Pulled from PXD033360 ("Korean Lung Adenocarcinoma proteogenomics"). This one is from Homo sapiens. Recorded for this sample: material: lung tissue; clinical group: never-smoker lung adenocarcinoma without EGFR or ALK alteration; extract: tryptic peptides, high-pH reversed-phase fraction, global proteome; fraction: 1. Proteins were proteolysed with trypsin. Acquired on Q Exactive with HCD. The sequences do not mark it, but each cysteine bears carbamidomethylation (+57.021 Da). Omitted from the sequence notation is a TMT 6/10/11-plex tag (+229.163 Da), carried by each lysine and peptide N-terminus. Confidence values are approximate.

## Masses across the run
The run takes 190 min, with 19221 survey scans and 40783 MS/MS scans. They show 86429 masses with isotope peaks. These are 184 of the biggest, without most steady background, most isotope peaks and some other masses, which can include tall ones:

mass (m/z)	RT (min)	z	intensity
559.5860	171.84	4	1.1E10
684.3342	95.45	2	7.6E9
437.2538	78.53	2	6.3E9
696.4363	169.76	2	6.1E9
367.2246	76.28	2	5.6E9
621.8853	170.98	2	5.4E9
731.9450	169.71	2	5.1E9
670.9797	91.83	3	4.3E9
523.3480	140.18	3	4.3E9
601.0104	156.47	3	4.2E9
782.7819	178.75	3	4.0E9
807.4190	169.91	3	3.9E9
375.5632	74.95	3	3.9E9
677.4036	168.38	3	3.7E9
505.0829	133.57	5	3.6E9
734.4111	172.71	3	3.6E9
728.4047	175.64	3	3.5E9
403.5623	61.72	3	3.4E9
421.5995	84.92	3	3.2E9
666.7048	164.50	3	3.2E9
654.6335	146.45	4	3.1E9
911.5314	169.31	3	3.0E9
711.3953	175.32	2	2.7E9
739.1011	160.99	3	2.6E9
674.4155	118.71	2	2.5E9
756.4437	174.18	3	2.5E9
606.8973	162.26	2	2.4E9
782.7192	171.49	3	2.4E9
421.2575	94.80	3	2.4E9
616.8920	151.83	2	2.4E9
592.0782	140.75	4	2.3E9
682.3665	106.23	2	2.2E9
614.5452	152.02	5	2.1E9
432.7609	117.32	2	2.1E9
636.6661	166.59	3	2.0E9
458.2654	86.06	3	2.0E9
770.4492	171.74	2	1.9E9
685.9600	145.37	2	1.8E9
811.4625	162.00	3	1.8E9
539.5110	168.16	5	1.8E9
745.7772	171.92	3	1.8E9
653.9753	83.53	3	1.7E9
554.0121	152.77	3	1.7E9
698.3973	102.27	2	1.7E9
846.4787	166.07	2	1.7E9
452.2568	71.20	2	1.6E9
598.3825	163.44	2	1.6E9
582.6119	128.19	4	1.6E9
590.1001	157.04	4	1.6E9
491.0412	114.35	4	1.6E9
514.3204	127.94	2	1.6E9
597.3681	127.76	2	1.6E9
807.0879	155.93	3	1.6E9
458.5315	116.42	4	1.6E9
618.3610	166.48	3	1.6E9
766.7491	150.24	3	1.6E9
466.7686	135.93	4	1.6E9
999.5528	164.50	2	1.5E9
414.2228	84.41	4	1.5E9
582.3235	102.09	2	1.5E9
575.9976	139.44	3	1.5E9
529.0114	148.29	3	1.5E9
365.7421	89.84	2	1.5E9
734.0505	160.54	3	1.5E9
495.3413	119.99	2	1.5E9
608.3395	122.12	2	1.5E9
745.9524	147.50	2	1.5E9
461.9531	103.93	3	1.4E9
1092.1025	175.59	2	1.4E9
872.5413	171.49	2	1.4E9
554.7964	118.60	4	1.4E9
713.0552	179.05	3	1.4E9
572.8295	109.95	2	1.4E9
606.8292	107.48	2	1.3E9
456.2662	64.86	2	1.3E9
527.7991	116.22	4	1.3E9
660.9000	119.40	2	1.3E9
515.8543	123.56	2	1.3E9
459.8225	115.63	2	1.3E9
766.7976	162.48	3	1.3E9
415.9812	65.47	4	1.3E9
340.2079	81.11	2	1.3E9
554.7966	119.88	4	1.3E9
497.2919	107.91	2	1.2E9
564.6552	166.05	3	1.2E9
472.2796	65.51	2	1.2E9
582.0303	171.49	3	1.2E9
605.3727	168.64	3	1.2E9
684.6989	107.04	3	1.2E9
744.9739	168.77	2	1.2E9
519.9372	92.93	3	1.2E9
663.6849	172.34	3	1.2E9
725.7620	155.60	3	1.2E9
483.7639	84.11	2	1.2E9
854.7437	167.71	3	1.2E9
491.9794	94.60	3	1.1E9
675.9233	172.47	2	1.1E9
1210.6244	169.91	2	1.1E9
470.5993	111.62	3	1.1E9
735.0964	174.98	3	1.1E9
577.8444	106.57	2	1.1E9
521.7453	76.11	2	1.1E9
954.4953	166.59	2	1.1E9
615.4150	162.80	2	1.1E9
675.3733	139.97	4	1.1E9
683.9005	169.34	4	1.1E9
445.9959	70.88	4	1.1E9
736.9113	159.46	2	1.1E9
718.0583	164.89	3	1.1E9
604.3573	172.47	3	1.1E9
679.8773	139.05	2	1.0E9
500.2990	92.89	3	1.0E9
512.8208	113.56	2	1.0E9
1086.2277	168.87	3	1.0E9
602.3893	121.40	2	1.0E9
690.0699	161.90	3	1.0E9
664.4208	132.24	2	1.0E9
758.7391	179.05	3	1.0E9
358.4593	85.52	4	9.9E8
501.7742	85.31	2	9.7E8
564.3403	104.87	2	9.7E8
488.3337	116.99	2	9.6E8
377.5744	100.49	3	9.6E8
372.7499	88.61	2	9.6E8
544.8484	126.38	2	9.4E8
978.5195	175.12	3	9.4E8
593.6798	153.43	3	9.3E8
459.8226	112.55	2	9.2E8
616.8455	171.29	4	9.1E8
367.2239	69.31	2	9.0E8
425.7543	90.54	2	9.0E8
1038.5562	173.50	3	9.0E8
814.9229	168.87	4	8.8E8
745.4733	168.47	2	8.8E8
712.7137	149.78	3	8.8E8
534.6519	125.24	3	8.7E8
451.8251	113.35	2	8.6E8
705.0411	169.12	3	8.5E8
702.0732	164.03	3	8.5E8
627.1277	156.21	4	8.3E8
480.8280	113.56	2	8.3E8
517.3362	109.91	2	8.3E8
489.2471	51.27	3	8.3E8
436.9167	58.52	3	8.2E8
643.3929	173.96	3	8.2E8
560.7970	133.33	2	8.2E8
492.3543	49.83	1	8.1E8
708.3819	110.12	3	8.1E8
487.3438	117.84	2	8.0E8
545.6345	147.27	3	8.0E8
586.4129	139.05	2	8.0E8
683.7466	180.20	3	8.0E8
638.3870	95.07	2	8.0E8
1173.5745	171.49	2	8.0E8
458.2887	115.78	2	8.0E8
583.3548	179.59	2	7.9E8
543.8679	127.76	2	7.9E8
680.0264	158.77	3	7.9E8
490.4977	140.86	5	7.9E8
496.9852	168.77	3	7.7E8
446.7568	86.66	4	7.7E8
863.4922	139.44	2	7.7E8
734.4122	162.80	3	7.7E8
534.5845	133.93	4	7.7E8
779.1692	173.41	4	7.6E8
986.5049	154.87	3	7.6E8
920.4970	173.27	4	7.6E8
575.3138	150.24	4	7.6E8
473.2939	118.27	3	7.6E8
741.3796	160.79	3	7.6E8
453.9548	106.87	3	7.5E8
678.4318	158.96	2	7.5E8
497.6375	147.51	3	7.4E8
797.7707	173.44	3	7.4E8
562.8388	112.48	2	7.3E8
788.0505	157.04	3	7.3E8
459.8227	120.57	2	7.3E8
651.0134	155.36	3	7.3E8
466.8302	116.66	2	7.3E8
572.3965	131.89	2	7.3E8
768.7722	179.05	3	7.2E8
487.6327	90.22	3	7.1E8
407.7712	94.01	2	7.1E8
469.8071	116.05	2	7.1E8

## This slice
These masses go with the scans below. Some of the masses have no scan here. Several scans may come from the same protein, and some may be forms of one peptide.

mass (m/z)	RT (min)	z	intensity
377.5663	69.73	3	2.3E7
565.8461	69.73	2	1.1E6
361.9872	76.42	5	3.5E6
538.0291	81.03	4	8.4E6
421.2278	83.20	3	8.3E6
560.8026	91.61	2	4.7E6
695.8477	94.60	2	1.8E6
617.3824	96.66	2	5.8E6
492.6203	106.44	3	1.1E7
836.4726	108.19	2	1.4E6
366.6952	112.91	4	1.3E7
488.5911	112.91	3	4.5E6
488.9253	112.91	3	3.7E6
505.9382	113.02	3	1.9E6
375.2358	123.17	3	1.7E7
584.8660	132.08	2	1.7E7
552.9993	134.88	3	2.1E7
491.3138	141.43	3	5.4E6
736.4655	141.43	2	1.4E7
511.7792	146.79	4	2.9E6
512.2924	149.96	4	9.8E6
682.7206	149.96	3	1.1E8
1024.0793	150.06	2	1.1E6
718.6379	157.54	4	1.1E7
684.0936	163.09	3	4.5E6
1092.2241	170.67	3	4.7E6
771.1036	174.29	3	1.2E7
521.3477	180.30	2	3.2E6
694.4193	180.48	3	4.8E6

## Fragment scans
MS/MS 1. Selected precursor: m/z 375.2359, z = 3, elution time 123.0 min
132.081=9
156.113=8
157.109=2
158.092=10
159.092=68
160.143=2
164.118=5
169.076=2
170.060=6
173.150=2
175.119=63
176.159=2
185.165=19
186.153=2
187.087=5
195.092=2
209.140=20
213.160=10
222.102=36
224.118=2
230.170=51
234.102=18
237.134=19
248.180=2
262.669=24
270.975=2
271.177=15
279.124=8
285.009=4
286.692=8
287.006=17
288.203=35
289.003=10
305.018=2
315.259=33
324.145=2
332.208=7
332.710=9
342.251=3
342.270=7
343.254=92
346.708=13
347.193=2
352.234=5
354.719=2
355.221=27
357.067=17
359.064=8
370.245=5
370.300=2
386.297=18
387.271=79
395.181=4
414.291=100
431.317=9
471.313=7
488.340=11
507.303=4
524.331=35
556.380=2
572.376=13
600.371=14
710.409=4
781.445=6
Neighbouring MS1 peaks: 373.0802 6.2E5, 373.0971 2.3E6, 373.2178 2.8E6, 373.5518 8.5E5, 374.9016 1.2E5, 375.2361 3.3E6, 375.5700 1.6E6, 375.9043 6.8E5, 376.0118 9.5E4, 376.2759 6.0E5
Annotated peaks: {"175.119": "y1", "288.203": "y2", "387.271": "y3", "524.331": "y4", "262.669": "y4(2+)", "710.409": "y5", "781.445": "y6", "343.254": "b1", "414.291": "b2", "600.371": "b3", "157.109": "y1-18", "158.092": "y1-17", "271.177": "y2-17", "370.245": "y3-17", "507.303": "y4-17", "347.193": "y5-17(2+)", "315.259": "a1", "386.297": "a2", "572.376": "a3", "185.165": "int(VI-28)", "209.140": "int(HV-28)", "213.160": "int(VI)", "237.134": "int(HV)", "324.145": "int(WH)", "395.181": "int(AWH)", "159.092": "immonium W", "230.170": "cleaved tag"}
Peptide: IAWHVIR, probability 99%

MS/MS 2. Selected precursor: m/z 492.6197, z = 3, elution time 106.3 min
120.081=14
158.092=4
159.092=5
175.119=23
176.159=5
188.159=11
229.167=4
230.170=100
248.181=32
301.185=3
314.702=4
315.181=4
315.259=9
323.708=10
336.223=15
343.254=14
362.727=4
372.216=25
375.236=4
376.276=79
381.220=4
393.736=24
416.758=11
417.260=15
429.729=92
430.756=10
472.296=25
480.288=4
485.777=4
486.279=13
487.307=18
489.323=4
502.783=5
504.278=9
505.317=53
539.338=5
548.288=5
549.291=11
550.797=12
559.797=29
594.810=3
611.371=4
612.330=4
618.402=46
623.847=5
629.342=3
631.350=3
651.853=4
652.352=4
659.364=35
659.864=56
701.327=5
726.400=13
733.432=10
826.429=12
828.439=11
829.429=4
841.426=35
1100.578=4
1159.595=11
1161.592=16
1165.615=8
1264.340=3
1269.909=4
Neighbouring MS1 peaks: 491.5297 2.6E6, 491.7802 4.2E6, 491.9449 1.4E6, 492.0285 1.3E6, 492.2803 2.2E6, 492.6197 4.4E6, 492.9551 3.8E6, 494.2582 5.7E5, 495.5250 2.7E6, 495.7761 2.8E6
Annotated peaks: {"376.276": "y1", "505.317": "y2", "618.402": "y3", "733.432": "y4", "502.783": "y6(2+)", "343.254": "b1", "472.296": "b2", "314.702": "b3(2+)", "372.216": "b4(2+)", "429.729": "b5(2+)", "1100.578": "b7", "550.797": "b7(2+)", "487.307": "y2-18", "611.371": "b3-17", "726.400": "b4-17", "841.426": "b5-17", "315.259": "a1", "230.170": "cleaved tag"}
Peptide: LERDDLEK, probability 99%

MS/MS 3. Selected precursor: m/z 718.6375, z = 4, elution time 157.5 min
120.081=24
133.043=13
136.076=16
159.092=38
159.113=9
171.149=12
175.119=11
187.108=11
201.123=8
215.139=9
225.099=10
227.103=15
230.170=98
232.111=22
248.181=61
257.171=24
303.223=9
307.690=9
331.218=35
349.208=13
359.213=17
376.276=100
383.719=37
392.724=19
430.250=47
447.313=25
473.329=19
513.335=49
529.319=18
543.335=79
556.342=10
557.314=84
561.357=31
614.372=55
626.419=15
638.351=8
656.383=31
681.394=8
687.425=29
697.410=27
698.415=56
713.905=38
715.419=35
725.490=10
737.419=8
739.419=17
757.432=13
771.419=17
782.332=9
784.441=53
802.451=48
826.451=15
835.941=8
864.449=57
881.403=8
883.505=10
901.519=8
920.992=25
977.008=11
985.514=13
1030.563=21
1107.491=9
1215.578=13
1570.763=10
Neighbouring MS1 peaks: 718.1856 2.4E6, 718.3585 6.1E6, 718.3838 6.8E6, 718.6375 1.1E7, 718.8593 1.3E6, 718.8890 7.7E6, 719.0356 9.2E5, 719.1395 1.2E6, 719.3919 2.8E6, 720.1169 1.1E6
Annotated peaks: {"376.276": "y1", "513.335": "y2", "257.171": "y2(2+)", "626.419": "y3", "725.490": "y4", "556.342": "y7(2+)", "713.905": "y9(2+)", "771.419": "y10(2+)", "835.941": "y11(2+)", "864.449": "y12(2+)", "920.992": "y13(2+)", "985.514": "y14(2+)", "359.213": "b1", "430.250": "b2", "543.335": "b3", "614.372": "b4", "715.419": "b5", "802.451": "b6", "901.519": "b7", "1030.563": "b8", "977.008": "y14-17(2+)", "697.410": "b5-18", "784.441": "b6-18", "883.505": "b7-18", "331.218": "a1", "687.425": "a5", "159.113": "int(SV-28)", "187.108": "int(SV)", "159.092": "immonium W", "230.170": "cleaved tag", "698.415": "b5-18 iso1"}
Peptide: EAIATSVELGEDWERTEVLHK with an M+1 precursor, probability 99%

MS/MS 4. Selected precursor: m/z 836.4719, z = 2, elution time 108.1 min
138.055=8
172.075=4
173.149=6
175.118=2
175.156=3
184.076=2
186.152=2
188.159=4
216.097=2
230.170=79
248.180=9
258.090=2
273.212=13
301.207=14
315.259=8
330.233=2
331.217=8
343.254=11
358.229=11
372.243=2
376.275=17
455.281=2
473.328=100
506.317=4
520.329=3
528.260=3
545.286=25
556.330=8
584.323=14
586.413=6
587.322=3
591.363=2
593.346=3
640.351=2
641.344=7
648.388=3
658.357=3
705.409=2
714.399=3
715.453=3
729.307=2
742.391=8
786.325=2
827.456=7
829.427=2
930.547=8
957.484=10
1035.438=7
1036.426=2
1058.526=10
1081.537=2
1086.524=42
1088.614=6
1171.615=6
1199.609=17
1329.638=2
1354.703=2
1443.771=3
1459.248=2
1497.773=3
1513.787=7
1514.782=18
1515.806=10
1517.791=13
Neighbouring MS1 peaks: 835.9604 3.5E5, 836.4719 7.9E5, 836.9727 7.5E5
Annotated peaks: {"376.275": "y1", "473.328": "y2", "586.413": "y3", "715.453": "y4", "930.547": "y6", "1088.614": "y8", "301.207": "b1", "358.229": "b2", "455.281": "b3", "584.323": "b4", "641.344": "b5", "742.391": "b6", "829.427": "b7", "957.484": "b8", "1086.524": "b9", "1199.609": "b10", "1354.703": "y11-17", "273.212": "a1", "330.233": "a2", "556.330": "a4", "714.399": "a6", "1058.526": "a9", "1171.615": "a10", "827.456": "precursor-18(2+)", "216.097": "int(SQ)", "230.170": "cleaved tag"}
Peptide: AGPEGTSQEIPK, probability 99%

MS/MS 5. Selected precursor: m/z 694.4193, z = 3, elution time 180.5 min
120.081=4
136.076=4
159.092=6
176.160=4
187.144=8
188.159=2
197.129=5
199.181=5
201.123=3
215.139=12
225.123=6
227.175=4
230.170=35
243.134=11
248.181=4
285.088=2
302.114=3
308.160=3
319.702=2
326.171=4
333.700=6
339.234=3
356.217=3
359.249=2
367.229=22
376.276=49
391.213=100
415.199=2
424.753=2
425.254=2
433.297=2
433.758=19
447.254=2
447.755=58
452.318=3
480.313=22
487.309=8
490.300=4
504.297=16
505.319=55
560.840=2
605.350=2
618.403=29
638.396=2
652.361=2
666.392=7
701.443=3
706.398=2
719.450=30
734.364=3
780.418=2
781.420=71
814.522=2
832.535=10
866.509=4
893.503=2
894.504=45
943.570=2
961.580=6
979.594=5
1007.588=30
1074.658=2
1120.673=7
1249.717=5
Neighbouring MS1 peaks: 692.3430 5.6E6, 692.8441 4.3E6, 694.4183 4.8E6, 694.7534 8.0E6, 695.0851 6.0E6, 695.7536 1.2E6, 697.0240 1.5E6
Annotated peaks: {"376.276": "y1", "505.319": "y2", "618.403": "y3", "719.450": "y4", "832.535": "y5", "961.580": "y6", "1074.658": "y7", "367.229": "b1", "480.313": "b2", "666.392": "b3", "333.700": "b3(2+)", "781.420": "b4", "391.213": "b4(2+)", "894.504": "b5", "447.755": "b5(2+)", "1007.588": "b6", "504.297": "b6(2+)", "1120.673": "b7", "560.840": "b7(2+)", "1249.717": "b8", "359.249": "y1-17", "487.309": "y2-18", "701.443": "y4-18", "814.522": "y5-18", "943.570": "y6-18", "339.234": "a1", "452.318": "a2", "638.396": "a3", "866.509": "a5", "979.594": "a6", "187.144": "int(LT-28)", "197.129": "int(LT-18)", "199.181": "int(LL-28)", "215.139": "int(LT)", "225.123": "int(LE-18)", "227.175": "int(LL)", "243.134": "int(LE)", "302.114": "int(WD)", "356.217": "int(LLE)", "415.199": "int(LWD)", "159.092": "immonium W", "230.170": "cleaved tag"}
Peptide: HLWDLLLELTLEK, probability 99%

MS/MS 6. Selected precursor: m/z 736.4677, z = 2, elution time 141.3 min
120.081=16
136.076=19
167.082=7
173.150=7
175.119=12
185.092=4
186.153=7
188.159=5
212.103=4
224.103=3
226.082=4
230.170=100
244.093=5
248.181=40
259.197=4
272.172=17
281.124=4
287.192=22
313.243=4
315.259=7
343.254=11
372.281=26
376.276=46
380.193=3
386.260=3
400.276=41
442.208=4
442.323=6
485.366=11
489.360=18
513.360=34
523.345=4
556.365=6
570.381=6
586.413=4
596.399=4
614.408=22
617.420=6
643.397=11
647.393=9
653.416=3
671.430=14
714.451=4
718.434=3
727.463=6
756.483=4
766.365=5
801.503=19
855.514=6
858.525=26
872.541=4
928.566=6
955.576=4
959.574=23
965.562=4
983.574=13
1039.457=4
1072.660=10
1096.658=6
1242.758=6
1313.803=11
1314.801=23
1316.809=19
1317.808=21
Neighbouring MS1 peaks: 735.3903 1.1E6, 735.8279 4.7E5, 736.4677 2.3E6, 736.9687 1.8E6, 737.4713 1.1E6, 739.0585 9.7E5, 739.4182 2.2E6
Annotated peaks: {"376.276": "y1", "489.360": "y2", "617.420": "y3", "801.503": "y5", "858.525": "y6", "959.574": "y7", "1072.660": "y8", "287.192": "b1", "400.276": "b2", "513.360": "b3", "614.408": "b4", "671.430": "b5", "855.514": "b7", "983.574": "b8", "1096.658": "b9", "596.399": "b4-18", "653.416": "b5-18", "965.562": "b8-18", "259.197": "a1", "372.281": "a2", "485.366": "a3", "586.413": "a4", "955.576": "a8", "727.463": "precursor-18(2+)", "167.082": "int(PS-18)", "185.092": "int(PS)", "230.170": "cleaved tag"}
Peptide: GLLTGPSQLK, probability 99%

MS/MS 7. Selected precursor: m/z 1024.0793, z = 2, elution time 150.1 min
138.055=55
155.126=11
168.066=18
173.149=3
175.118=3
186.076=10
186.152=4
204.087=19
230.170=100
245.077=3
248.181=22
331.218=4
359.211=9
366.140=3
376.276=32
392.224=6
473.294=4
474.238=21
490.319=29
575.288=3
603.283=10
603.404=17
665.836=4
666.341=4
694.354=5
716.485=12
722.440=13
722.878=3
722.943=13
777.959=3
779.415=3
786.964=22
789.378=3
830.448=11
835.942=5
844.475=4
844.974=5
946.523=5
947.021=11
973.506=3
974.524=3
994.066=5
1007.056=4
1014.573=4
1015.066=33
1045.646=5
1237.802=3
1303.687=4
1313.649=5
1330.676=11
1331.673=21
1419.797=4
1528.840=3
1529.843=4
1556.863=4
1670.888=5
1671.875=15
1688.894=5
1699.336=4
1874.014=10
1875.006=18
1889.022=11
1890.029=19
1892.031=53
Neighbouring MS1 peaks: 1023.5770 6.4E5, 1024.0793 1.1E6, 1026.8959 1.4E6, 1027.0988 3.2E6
Annotated peaks: {"376.276": "y1", "490.319": "y2", "603.404": "y3", "716.485": "y4", "1045.646": "y7", "722.440": "y10(2+)", "786.964": "y11(2+)", "844.475": "y12(2+)", "359.211": "b1", "474.238": "b2", "603.283": "b3", "1330.676": "b9", "665.836": "b9(2+)", "1670.888": "b12", "835.942": "b12(2+)", "473.294": "y2-17", "777.959": "y11-18(2+)", "1313.649": "b9-17", "331.218": "a1", "575.288": "a3", "1014.573": "precursor-18(2+)", "1015.066": "precursor-17(2+)", "230.170": "cleaved tag", "666.341": "b9(2+) iso1", "722.943": "y10(2+) iso1", "844.974": "y12(2+) iso1", "1331.673": "b9 iso1"}
Peptide: EDELRESIEIINK with an M+1 precursor, probability 99%

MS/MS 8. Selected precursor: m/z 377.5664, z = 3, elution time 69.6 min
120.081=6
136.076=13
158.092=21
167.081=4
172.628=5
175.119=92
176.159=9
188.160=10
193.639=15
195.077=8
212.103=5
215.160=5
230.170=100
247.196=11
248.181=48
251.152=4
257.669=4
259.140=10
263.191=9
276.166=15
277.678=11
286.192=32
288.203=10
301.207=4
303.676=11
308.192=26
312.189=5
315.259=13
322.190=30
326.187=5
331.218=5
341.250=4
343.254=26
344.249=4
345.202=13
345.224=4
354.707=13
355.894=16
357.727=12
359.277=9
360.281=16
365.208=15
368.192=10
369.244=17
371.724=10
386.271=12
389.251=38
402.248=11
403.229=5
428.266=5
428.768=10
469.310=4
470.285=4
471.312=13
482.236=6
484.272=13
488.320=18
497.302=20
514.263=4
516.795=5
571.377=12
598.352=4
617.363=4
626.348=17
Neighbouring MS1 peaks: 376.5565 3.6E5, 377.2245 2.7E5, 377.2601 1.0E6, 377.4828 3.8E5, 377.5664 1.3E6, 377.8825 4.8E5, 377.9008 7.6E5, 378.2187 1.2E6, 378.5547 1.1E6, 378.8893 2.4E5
Annotated peaks: {"175.119": "y1", "276.166": "y2", "389.251": "y3", "488.320": "y4", "617.363": "y5", "386.271": "b1", "193.639": "b1(2+)", "257.669": "b2(2+)", "322.190": "b3(2+)", "371.724": "b4(2+)", "428.266": "b5(2+)", "158.092": "y1-17", "259.140": "y2-17", "497.302": "b2-17", "626.348": "b3-17", "230.170": "cleaved tag"}
Peptide: RQEVLTR, probability 99%

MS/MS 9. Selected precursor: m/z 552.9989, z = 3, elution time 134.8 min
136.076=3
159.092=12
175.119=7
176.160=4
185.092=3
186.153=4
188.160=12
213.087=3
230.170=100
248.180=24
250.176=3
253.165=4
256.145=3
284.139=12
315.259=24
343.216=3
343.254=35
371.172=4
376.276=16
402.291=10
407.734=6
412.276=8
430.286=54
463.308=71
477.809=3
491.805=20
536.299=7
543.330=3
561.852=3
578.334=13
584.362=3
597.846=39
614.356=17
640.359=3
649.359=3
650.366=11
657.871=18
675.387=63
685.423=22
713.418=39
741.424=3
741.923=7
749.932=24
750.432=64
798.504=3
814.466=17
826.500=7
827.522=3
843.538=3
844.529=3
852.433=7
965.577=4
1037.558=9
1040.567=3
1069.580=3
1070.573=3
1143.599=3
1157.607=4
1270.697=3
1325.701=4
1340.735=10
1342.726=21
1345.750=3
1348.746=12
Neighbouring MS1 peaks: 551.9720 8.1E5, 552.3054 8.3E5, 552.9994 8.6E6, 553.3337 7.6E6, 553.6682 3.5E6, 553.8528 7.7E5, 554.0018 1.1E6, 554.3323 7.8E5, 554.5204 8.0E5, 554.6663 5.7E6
Annotated peaks: {"376.276": "y1", "463.308": "y2", "578.334": "y3", "675.387": "y4", "614.356": "y8(2+)", "657.871": "y9(2+)", "343.254": "b1", "430.286": "b2", "713.418": "b4", "826.500": "b5", "491.805": "b6(2+)", "597.846": "b8(2+)", "814.466": "y5-17", "407.734": "y5-17(2+)", "649.359": "y9-17(2+)", "412.276": "b2-18", "965.577": "b6-17", "315.259": "a1", "402.291": "a2", "685.423": "a4", "798.504": "a5", "185.092": "int(SP)", "213.087": "int(PD)", "256.145": "int(PW-28)", "284.139": "int(PW)", "371.172": "int(SPW)", "159.092": "immonium W", "230.170": "cleaved tag"}
Peptide: LSPWIRPDSK, probability 99%

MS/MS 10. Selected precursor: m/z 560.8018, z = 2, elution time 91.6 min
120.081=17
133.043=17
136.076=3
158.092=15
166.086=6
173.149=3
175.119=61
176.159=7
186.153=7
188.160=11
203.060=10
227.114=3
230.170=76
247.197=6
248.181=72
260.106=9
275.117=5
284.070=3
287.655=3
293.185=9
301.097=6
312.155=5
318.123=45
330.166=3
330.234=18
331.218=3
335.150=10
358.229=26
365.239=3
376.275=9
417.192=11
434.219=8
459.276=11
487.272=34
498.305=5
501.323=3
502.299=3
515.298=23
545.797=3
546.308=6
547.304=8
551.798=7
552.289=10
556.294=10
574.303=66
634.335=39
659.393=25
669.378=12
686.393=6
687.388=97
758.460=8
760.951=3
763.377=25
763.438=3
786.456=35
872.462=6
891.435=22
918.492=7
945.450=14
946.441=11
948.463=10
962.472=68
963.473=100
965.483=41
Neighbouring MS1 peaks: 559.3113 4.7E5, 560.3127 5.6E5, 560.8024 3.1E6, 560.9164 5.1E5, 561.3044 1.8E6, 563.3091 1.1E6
Annotated peaks: {"175.119": "y1", "335.150": "y2", "434.219": "y3", "547.304": "y4", "634.335": "y5", "763.377": "y6", "358.229": "b1", "487.272": "b2", "574.303": "b3", "687.388": "b4", "786.456": "b5", "158.092": "y1-17", "318.123": "y2-17", "417.192": "y3-17", "556.294": "b3-18", "669.378": "b4-18", "330.234": "a1", "459.276": "a2", "546.308": "a3", "659.393": "a4", "758.460": "a5", "551.798": "precursor-18(2+)", "552.289": "precursor-17(2+)", "260.106": "int(VC)", "312.155": "int(ESL-18)", "330.166": "int(ESL)", "133.043": "immonium C(cam)", "230.170": "cleaved tag"}
Peptide: QESLVCR, probability 99%

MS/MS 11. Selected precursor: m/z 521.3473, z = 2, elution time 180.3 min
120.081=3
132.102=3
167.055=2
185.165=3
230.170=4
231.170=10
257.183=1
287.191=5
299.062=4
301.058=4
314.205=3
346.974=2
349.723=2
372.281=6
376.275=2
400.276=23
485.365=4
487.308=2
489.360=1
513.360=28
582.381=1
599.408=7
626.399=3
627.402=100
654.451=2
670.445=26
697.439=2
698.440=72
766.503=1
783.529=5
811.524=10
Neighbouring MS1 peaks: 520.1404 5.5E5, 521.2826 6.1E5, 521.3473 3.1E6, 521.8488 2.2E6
Annotated peaks: {"132.102": "y1", "231.170": "y2", "287.191": "b1", "400.276": "b2", "513.360": "b3", "627.402": "b4", "698.440": "b5", "811.524": "b6", "372.281": "a2", "485.365": "a3", "599.408": "a4", "670.445": "a5", "783.529": "a6", "230.170": "cleaved tag"}
Peptide: GLLNAIVI, probability 99%

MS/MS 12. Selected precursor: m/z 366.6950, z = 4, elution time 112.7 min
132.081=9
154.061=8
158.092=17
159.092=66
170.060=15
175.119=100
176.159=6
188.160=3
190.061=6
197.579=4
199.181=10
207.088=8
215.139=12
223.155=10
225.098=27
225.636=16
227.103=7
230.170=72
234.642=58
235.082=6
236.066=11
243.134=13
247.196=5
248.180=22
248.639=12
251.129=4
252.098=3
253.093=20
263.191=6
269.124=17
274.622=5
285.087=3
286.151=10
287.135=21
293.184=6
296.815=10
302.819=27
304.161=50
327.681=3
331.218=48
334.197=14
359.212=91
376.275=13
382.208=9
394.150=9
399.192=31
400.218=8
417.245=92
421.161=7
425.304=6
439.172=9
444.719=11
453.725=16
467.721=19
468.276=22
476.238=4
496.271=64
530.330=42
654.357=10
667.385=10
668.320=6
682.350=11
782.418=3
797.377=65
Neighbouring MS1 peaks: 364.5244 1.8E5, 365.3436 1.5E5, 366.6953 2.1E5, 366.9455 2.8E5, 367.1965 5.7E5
Annotated peaks: {"175.119": "y1", "304.161": "y2", "417.245": "y3", "530.330": "y4", "667.385": "y5", "334.197": "y5(2+)", "782.418": "y6", "359.212": "b1", "496.271": "b2", "248.639": "b2(2+)", "682.350": "b3", "797.377": "b4", "399.192": "b4(2+)", "467.721": "b5(2+)", "158.092": "y1-17", "286.151": "y2-18", "287.135": "y2-17", "400.218": "y3-17", "476.238": "y7-17(2+)", "331.218": "a1", "468.276": "a2", "654.357": "a3", "215.139": "int(LE-28)", "225.098": "int(DH-28)", "243.134": "int(LE)", "253.093": "int(DH)", "439.172": "int(HWD)", "159.092": "immonium W", "230.170": "cleaved tag"}
Peptide: EHWDHLLER, probability 99%

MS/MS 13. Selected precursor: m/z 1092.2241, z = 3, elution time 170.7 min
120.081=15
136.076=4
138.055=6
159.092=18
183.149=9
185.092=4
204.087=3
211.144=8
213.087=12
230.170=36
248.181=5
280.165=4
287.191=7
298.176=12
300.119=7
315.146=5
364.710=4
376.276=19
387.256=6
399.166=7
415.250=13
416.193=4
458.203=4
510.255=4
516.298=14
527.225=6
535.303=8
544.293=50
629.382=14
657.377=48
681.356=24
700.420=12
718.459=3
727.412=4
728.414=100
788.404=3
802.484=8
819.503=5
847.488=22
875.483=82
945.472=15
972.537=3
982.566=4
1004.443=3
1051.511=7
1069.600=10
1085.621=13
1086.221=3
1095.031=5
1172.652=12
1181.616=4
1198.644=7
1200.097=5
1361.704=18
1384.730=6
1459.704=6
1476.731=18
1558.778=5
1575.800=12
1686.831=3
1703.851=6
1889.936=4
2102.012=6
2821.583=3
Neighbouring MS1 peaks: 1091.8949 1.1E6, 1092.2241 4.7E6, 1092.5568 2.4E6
Annotated peaks: {"376.276": "y1", "718.459": "y3", "819.503": "y4", "982.566": "y5", "1069.600": "y6", "535.303": "y6(2+)", "1198.644": "y7", "1361.704": "y8", "681.356": "y8(2+)", "1476.731": "y9", "1575.800": "y10", "788.404": "y10(2+)", "1703.851": "y11", "1889.936": "y12", "945.472": "y12(2+)", "2102.012": "y14", "1051.511": "y14(2+)", "1095.031": "y15(2+)", "1200.097": "y17(2+)", "287.191": "b1", "415.250": "b2", "544.293": "b3", "657.377": "b4", "728.414": "b5", "875.483": "b6", "972.537": "b7", "1085.621": "b8", "1172.652": "b9", "1384.730": "b11", "802.484": "y4-17", "1181.616": "y7-17", "1459.704": "y9-17", "1558.778": "y10-17", "1686.831": "y11-17", "387.256": "a2", "516.298": "a3", "629.382": "a4", "700.420": "a5", "847.488": "a6", "1086.221": "precursor-17(3+)", "183.149": "int(PL-28)", "185.092": "int(SP)", "211.144": "int(PL)", "213.087": "int(PD)", "280.165": "int(PLS-18)", "298.176": "int(PLS)", "300.119": "int(SPD)", "315.146": "int(WQ)", "399.166": "int(PDW)", "510.255": "int(PLSPD)", "527.225": "int(PDWQ)", "120.081": "immonium F", "136.076": "immonium Y", "159.092": "immonium W", "230.170": "cleaved tag"}
Peptide: GQELAFPLSPDWQVDYESYTWRK with an M+1 precursor, probability 99%

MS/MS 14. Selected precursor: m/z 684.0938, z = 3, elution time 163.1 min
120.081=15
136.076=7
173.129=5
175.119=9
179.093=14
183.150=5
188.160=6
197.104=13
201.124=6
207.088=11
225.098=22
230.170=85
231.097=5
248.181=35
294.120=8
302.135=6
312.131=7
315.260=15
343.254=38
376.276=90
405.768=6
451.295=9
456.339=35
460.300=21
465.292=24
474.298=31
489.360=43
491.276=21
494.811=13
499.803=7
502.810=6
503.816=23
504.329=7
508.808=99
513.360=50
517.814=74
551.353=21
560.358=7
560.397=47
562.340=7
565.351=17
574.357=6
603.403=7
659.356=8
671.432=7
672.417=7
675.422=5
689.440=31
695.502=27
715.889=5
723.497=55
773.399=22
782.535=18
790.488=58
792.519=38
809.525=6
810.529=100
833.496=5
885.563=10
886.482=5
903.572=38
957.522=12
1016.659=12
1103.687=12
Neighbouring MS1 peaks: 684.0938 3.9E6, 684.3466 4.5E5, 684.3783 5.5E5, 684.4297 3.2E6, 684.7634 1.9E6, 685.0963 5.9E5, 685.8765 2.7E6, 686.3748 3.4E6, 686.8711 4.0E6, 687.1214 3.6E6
Annotated peaks: {"376.276": "y1", "489.360": "y2", "560.397": "y3", "689.440": "y4", "790.488": "y5", "903.572": "y6", "1016.659": "y7", "1103.687": "y8", "343.254": "b1", "456.339": "b2", "513.360": "b3", "723.497": "b5", "810.529": "b6", "474.298": "b7(2+)", "517.814": "b8(2+)", "574.357": "b9(2+)", "671.432": "y4-18", "672.417": "y4-17", "885.563": "y6-18", "792.519": "b6-18", "465.292": "b7-18(2+)", "508.808": "b8-18(2+)", "565.351": "b9-18(2+)", "315.260": "a1", "695.502": "a5", "782.535": "a6", "173.129": "int(LS-28)", "197.104": "int(SH-28)", "201.124": "int(LS)", "207.088": "int(SH-18)", "225.098": "int(SH)", "231.097": "int(TE)", "294.120": "int(SHS-18)", "302.135": "int(TEA)", "312.131": "int(SHS)", "230.170": "cleaved tag"}
Peptide: LIGPLSHSILTEAIK, probability 99%

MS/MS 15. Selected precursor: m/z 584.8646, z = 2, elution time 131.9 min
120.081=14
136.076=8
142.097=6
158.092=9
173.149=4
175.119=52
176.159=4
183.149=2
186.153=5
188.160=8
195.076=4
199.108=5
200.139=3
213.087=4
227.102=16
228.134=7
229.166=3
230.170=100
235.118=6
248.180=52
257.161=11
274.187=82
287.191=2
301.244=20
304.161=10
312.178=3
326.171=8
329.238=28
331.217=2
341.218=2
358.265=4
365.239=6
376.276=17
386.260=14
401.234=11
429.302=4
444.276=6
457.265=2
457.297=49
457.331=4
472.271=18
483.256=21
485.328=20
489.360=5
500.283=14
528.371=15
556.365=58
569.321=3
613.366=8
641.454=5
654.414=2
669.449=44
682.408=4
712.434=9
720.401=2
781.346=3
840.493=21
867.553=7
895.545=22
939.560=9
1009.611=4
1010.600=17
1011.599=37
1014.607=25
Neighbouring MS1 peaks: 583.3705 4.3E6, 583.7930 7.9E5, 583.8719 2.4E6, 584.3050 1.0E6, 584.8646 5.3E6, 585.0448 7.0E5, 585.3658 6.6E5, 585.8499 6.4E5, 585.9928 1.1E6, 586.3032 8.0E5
Annotated peaks: {"175.119": "y1", "274.187": "y2", "500.283": "y4", "613.366": "y5", "712.434": "y6", "840.493": "y7", "329.238": "b1", "457.297": "b2", "556.365": "b3", "669.449": "b4", "895.545": "b6", "158.092": "y1-17", "257.161": "y2-17", "483.256": "y4-17", "301.244": "a1", "429.302": "a2", "528.371": "a3", "641.454": "a4", "867.553": "a6", "199.108": "int(PE-28)", "200.139": "int(QV-28)", "227.102": "int(PE)", "228.134": "int(QV)", "326.171": "int(PEV)", "341.218": "int(QVL)", "230.170": "cleaved tag"}
Peptide: VQVLPEVR, probability 99%

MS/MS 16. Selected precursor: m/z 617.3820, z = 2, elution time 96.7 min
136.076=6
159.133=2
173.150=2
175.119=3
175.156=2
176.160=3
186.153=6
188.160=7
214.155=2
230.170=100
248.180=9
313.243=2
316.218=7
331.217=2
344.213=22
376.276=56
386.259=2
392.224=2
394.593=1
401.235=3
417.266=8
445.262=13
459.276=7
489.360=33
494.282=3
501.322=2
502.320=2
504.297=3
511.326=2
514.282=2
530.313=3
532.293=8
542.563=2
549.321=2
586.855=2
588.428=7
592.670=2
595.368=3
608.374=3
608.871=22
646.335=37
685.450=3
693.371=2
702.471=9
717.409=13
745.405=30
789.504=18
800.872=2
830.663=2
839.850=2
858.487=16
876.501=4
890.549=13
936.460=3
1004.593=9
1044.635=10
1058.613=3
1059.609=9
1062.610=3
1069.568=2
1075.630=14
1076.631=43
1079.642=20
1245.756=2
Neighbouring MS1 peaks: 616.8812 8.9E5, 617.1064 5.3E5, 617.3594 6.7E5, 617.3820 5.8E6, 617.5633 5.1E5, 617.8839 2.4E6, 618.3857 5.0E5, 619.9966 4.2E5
Annotated peaks: {"376.276": "y1", "489.360": "y2", "588.428": "y3", "702.471": "y4", "789.504": "y5", "890.549": "y6", "344.213": "b1", "445.262": "b2", "532.293": "b3", "646.335": "b4", "745.405": "b5", "858.487": "b6", "685.450": "y4-17", "514.282": "b3-18", "316.218": "a1", "417.266": "a2", "504.297": "a3", "717.409": "a5", "608.374": "precursor-18(2+)", "608.871": "precursor-17(2+)", "230.170": "cleaved tag"}
Peptide: NTSNVIK, probability 99%

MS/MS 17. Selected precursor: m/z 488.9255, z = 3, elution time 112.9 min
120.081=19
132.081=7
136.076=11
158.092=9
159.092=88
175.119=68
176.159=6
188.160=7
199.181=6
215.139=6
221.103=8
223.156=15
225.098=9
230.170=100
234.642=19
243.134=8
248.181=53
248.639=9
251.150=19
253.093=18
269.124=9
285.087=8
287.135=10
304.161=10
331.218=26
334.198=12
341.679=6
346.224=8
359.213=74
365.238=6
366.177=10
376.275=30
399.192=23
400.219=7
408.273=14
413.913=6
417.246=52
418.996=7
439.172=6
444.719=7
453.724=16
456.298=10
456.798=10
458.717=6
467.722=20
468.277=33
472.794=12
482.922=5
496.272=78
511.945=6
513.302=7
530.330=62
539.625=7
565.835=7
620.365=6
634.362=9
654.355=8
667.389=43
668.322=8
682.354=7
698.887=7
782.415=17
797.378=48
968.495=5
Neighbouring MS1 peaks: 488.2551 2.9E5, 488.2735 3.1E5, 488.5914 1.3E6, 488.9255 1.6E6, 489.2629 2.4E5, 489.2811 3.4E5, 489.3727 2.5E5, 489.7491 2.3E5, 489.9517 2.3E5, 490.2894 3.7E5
Annotated peaks: {"175.119": "y1", "304.161": "y2", "417.246": "y3", "530.330": "y4", "667.389": "y5", "334.198": "y5(2+)", "782.415": "y6", "968.495": "y7", "359.213": "b1", "496.272": "b2", "248.639": "b2(2+)", "682.354": "b3", "341.679": "b3(2+)", "797.378": "b4", "399.192": "b4(2+)", "467.722": "b5(2+)", "158.092": "y1-17", "287.135": "y2-17", "400.219": "y3-17", "513.302": "y4-17", "458.717": "b5-18(2+)", "331.218": "a1", "468.277": "a2", "654.355": "a3", "215.139": "int(LE-28)", "223.156": "int(HL-28)", "225.098": "int(DH-28)", "243.134": "int(LE)", "251.150": "int(HL)", "253.093": "int(DH)", "366.177": "int(DHL)", "439.172": "int(HWD)", "159.092": "immonium W", "230.170": "cleaved tag"}
Peptide: EHWDHLLER with an M+1 precursor, probability 99%

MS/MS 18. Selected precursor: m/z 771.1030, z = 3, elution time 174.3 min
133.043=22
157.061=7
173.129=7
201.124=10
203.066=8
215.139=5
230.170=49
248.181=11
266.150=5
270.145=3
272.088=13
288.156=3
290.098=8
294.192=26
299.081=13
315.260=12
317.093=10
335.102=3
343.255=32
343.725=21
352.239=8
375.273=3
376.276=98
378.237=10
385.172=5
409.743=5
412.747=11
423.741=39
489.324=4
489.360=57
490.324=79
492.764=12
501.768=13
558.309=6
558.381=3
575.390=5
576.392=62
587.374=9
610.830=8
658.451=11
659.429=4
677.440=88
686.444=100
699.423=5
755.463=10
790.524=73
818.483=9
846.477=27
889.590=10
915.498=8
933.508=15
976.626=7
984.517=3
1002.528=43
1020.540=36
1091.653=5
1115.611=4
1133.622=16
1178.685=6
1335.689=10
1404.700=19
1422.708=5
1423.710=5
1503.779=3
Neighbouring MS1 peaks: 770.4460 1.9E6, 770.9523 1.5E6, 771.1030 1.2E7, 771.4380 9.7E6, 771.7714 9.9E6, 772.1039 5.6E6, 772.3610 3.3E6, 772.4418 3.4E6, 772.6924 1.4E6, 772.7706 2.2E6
Annotated peaks: {"376.276": "y1", "489.360": "y2", "576.392": "y3", "677.440": "y4", "790.524": "y5", "889.590": "y6", "976.626": "y7", "1091.653": "y8", "1178.685": "y9", "343.255": "b1", "490.324": "b2", "587.374": "b3", "686.444": "b4", "846.477": "b5", "933.508": "b6", "1020.540": "b7", "1133.622": "b8", "1335.689": "b10", "1422.708": "b11", "558.381": "y3-18", "659.429": "y4-18", "915.498": "b6-18", "1002.528": "b7-18", "1115.611": "b8-18", "1404.700": "b11-18", "1503.779": "b12-18", "315.260": "a1", "658.451": "a4", "818.483": "a5", "173.129": "int(SL-28)", "201.124": "int(SL)", "203.066": "int(SD)", "215.139": "int(IT)", "270.145": "int(SSL-18)", "272.088": "int(SDS-18)", "288.156": "int(SSL)", "290.098": "int(SDS)", "317.093": "int(CSS-18)", "335.102": "int(CSS)", "133.043": "immonium C(cam)", "230.170": "cleaved tag", "1423.710": "b11 iso1"}
Peptide: IFPVCSSLSDSVITSLK, probability 99%

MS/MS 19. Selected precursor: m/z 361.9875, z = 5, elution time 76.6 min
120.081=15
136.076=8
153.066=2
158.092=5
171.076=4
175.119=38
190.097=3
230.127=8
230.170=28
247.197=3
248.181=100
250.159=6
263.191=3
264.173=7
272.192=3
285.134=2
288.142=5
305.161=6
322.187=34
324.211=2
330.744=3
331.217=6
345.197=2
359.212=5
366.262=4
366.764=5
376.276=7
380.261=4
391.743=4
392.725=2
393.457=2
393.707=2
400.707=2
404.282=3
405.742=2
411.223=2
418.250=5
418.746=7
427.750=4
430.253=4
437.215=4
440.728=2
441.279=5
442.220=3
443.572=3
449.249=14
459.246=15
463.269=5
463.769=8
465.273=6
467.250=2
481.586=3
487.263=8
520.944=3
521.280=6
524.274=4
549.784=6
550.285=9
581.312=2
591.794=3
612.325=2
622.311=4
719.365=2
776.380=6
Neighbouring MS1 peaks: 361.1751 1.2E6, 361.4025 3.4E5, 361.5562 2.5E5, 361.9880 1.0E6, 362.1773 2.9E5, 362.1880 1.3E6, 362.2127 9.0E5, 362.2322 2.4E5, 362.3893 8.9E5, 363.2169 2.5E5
Annotated peaks: {"175.119": "y1", "322.187": "y2", "459.246": "y3", "230.127": "y3(2+)", "622.311": "y4", "719.365": "y5", "776.380": "y6", "158.092": "y1-17", "305.161": "y2-17", "442.220": "y3-17", "549.784": "y9-18(2+)", "120.081": "immonium F", "136.076": "immonium Y", "230.170": "cleaved tag"}
Peptide: MNTNPSRGPYHFR, probability 99%

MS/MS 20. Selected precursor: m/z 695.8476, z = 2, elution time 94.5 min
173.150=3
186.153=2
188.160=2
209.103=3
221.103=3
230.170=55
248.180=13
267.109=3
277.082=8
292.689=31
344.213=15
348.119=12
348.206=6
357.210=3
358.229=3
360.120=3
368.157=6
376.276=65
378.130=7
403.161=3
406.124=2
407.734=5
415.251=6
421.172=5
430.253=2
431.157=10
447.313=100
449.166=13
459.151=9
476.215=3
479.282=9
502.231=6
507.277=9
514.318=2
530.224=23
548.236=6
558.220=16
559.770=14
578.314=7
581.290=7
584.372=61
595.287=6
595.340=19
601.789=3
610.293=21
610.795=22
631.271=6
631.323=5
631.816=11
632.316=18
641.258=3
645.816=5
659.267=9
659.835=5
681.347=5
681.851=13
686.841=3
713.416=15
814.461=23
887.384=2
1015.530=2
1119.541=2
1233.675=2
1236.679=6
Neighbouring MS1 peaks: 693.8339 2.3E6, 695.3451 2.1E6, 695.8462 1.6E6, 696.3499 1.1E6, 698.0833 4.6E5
Annotated peaks: no assignments
Peptide: unassigned

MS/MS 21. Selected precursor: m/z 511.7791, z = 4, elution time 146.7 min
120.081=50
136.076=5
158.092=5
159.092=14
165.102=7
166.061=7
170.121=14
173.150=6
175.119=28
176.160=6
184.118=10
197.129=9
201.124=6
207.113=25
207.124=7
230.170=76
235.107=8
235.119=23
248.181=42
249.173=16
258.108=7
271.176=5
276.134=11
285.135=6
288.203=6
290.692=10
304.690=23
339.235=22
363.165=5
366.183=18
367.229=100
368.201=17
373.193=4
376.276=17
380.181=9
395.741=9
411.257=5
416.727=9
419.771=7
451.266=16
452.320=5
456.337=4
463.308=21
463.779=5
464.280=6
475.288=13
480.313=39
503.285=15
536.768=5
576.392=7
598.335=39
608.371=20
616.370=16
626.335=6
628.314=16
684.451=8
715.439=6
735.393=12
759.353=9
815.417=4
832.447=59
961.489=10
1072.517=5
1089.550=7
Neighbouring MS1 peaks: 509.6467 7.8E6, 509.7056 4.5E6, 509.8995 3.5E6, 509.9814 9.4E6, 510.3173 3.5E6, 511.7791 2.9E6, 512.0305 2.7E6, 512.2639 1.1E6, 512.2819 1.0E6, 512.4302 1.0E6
Annotated peaks: {"175.119": "y1", "288.203": "y2", "451.266": "y3", "598.335": "y4", "735.393": "y5", "368.201": "y5(2+)", "832.447": "y6", "416.727": "y6(2+)", "961.489": "y7", "1089.550": "y8", "367.229": "b1", "184.118": "b1(2+)", "480.313": "b2", "608.371": "b3", "304.690": "b3(2+)", "158.092": "y1-17", "271.176": "y2-17", "815.417": "y6-17", "1072.517": "y8-17", "536.768": "y8-17(2+)", "395.741": "b5-18(2+)", "339.235": "a1", "452.320": "a2", "201.124": "int(LS)", "207.113": "int(SF-28)", "207.124": "int(PH-28)", "235.107": "int(SF)", "235.119": "int(PH)", "258.108": "int(QE)", "276.134": "int(FQ)", "285.135": "int(HF)", "363.165": "int(SFQ)", "120.081": "immonium F", "136.076": "immonium Y", "230.170": "cleaved tag"}
Peptide: HLQLSFQEPHFYLR, probability 99%
Looks chimeric with: AAMIVNQLSK (3+, m/z 511.65): y1 376.276, y2 463.308, b3 503.285, y3 576.392, b4 616.370, b5 715.439

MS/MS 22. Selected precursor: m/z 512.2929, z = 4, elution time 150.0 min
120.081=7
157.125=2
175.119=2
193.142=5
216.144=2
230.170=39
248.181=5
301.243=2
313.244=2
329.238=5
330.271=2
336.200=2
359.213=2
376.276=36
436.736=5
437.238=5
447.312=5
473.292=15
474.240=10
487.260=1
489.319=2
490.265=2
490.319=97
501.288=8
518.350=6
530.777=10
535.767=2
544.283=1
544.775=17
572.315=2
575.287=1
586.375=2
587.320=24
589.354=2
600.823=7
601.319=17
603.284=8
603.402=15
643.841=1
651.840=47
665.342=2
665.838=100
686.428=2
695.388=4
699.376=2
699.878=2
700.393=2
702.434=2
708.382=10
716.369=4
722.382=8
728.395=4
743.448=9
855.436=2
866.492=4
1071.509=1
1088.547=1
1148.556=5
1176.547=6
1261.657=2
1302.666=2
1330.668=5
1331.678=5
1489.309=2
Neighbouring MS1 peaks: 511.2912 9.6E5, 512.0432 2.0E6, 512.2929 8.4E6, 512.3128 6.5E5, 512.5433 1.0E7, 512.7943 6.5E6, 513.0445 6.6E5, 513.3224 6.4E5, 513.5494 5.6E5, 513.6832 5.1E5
Annotated peaks: {"376.276": "y1", "490.319": "y2", "603.402": "y3", "359.213": "b1", "474.240": "b2", "603.284": "b3", "716.369": "b4", "436.736": "b5(2+)", "1088.547": "b7", "544.775": "b7(2+)", "601.319": "b8(2+)", "1330.668": "b9", "665.838": "b9(2+)", "722.382": "b10(2+)", "473.292": "y2-17", "586.375": "y3-17", "855.436": "b5-17", "1071.509": "b7-17", "535.767": "b7-18(2+)", "575.287": "a3", "230.170": "cleaved tag", "437.238": "b5(2+) iso1", "1331.678": "b9 iso1"}
Peptide: EDELRESIEIINK, probability 99%

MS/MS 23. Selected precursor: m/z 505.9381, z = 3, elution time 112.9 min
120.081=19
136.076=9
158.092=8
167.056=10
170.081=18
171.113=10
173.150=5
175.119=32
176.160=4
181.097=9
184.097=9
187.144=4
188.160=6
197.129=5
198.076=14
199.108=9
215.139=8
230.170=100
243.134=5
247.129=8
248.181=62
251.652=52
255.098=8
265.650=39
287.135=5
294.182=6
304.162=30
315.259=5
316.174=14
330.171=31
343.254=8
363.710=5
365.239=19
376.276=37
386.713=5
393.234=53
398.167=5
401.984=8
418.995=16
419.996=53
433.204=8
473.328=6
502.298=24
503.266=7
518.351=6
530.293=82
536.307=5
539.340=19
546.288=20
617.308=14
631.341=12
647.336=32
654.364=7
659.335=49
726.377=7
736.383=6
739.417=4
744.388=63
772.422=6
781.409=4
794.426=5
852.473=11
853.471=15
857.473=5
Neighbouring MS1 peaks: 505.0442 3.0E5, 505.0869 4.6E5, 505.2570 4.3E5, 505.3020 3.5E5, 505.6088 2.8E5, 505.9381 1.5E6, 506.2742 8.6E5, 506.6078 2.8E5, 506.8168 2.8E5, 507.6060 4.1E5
Annotated peaks: {"175.119": "y1", "304.162": "y2", "433.204": "y3", "546.288": "y4", "647.336": "y5", "744.388": "y6", "857.473": "y7", "393.234": "b1", "530.293": "b2", "265.650": "b2(2+)", "659.335": "b3", "330.171": "b3(2+)", "772.422": "b4", "386.713": "b4(2+)", "158.092": "y1-17", "287.135": "y2-17", "726.377": "y6-18", "365.239": "a1", "502.298": "a2", "631.341": "a3", "171.113": "int(PT-28)", "181.097": "int(PT-18)", "187.144": "int(TL-28)", "197.129": "int(TL-18)", "199.108": "int(PT)", "215.139": "int(TL)", "243.134": "int(EL)", "136.076": "immonium Y", "230.170": "cleaved tag"}
Peptide: YHELPTLEER, probability 99%

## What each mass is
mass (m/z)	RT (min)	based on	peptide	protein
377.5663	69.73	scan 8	RQEVLTR	SPTA1
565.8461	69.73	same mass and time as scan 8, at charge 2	RQEVLTR	SPTA1
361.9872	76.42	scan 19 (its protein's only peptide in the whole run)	MNTNPSRGPYHFR	RPL13A (rests on one peptide)
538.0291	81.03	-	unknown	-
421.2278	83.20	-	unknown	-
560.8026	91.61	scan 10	QESLVCR	SPTA1
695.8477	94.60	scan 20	unknown	-
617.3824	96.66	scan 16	NTSNVIK	FPGT
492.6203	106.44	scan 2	LERDDLEK	SPTA1
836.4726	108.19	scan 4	AGPEGTSQEIPK	POP1
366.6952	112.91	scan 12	EHWDHLLER	SPTA1
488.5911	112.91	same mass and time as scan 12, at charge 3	EHWDHLLER	SPTA1
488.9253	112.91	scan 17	EHWDHLLER with an M+1 precursor	SPTA1
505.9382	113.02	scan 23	YHELPTLEER	NECTIN2
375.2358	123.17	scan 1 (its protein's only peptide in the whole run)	IAWHVIR	CPB2 (rests on one peptide)
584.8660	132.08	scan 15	VQVLPEVR	NECTIN2
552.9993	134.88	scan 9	LSPWIRPDSK	PRMT5
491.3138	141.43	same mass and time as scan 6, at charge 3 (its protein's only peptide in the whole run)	GLLTGPSQLK	PGM5 (rests on one peptide)
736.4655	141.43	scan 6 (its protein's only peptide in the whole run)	GLLTGPSQLK	PGM5 (rests on one peptide)
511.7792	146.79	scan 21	HLQLSFQEPHFYLR	FOXK1
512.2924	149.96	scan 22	EDELRESIEIINK	OAT
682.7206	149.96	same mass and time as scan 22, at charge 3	EDELRESIEIINK	OAT
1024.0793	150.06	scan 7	EDELRESIEIINK with an M+1 precursor	OAT
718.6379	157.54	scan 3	EAIATSVELGEDWERTEVLHK with an M+1 precursor	SPTA1
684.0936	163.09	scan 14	LIGPLSHSILTEAIK	POP1
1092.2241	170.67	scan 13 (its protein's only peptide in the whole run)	GQELAFPLSPDWQVDYESYTWRK with an M+1 precursor	EEF1G (rests on one peptide)
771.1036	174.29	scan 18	IFPVCSSLSDSVITSLK	FPGT
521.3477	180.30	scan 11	GLLNAIVI	OAT
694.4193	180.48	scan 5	HLWDLLLELTLEK	SPTA1

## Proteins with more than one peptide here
- Scans 2, 3, 5, 8, 10, 12 and 17: 6 peptides of Spectrin alpha chain, erythrocytic 1 (SPTA1, P02549). These scans cover residues 28-34, 138-150, 178-198, 768-774, 1375-1382 and 1587-1595 of its 2419 residues.
- Scans 4 and 14: 2 peptides of Ribonucleases P/MRP protein subunit POP1 (POP1, Q99575). These scans cover residues 89-100 and 434-448 of its 1024 residues.
- Scans 7, 11 and 22: 2 peptides of Ornithine aminotransferase, mitochondrial (OAT, P04181). These scans cover residues 375-382 and 422-434 of its 439 residues.
- Scans 15 and 23: 2 peptides of Nectin-2 (NECTIN2, Q92692). These scans cover residues 36-43 and 454-463 of its 538 residues.
- Scans 16 and 18: 2 peptides of Fucose-1-phosphate guanylyltransferase (FPGT, O14772). These scans cover residues 332-338 and 540-556 of its 607 residues.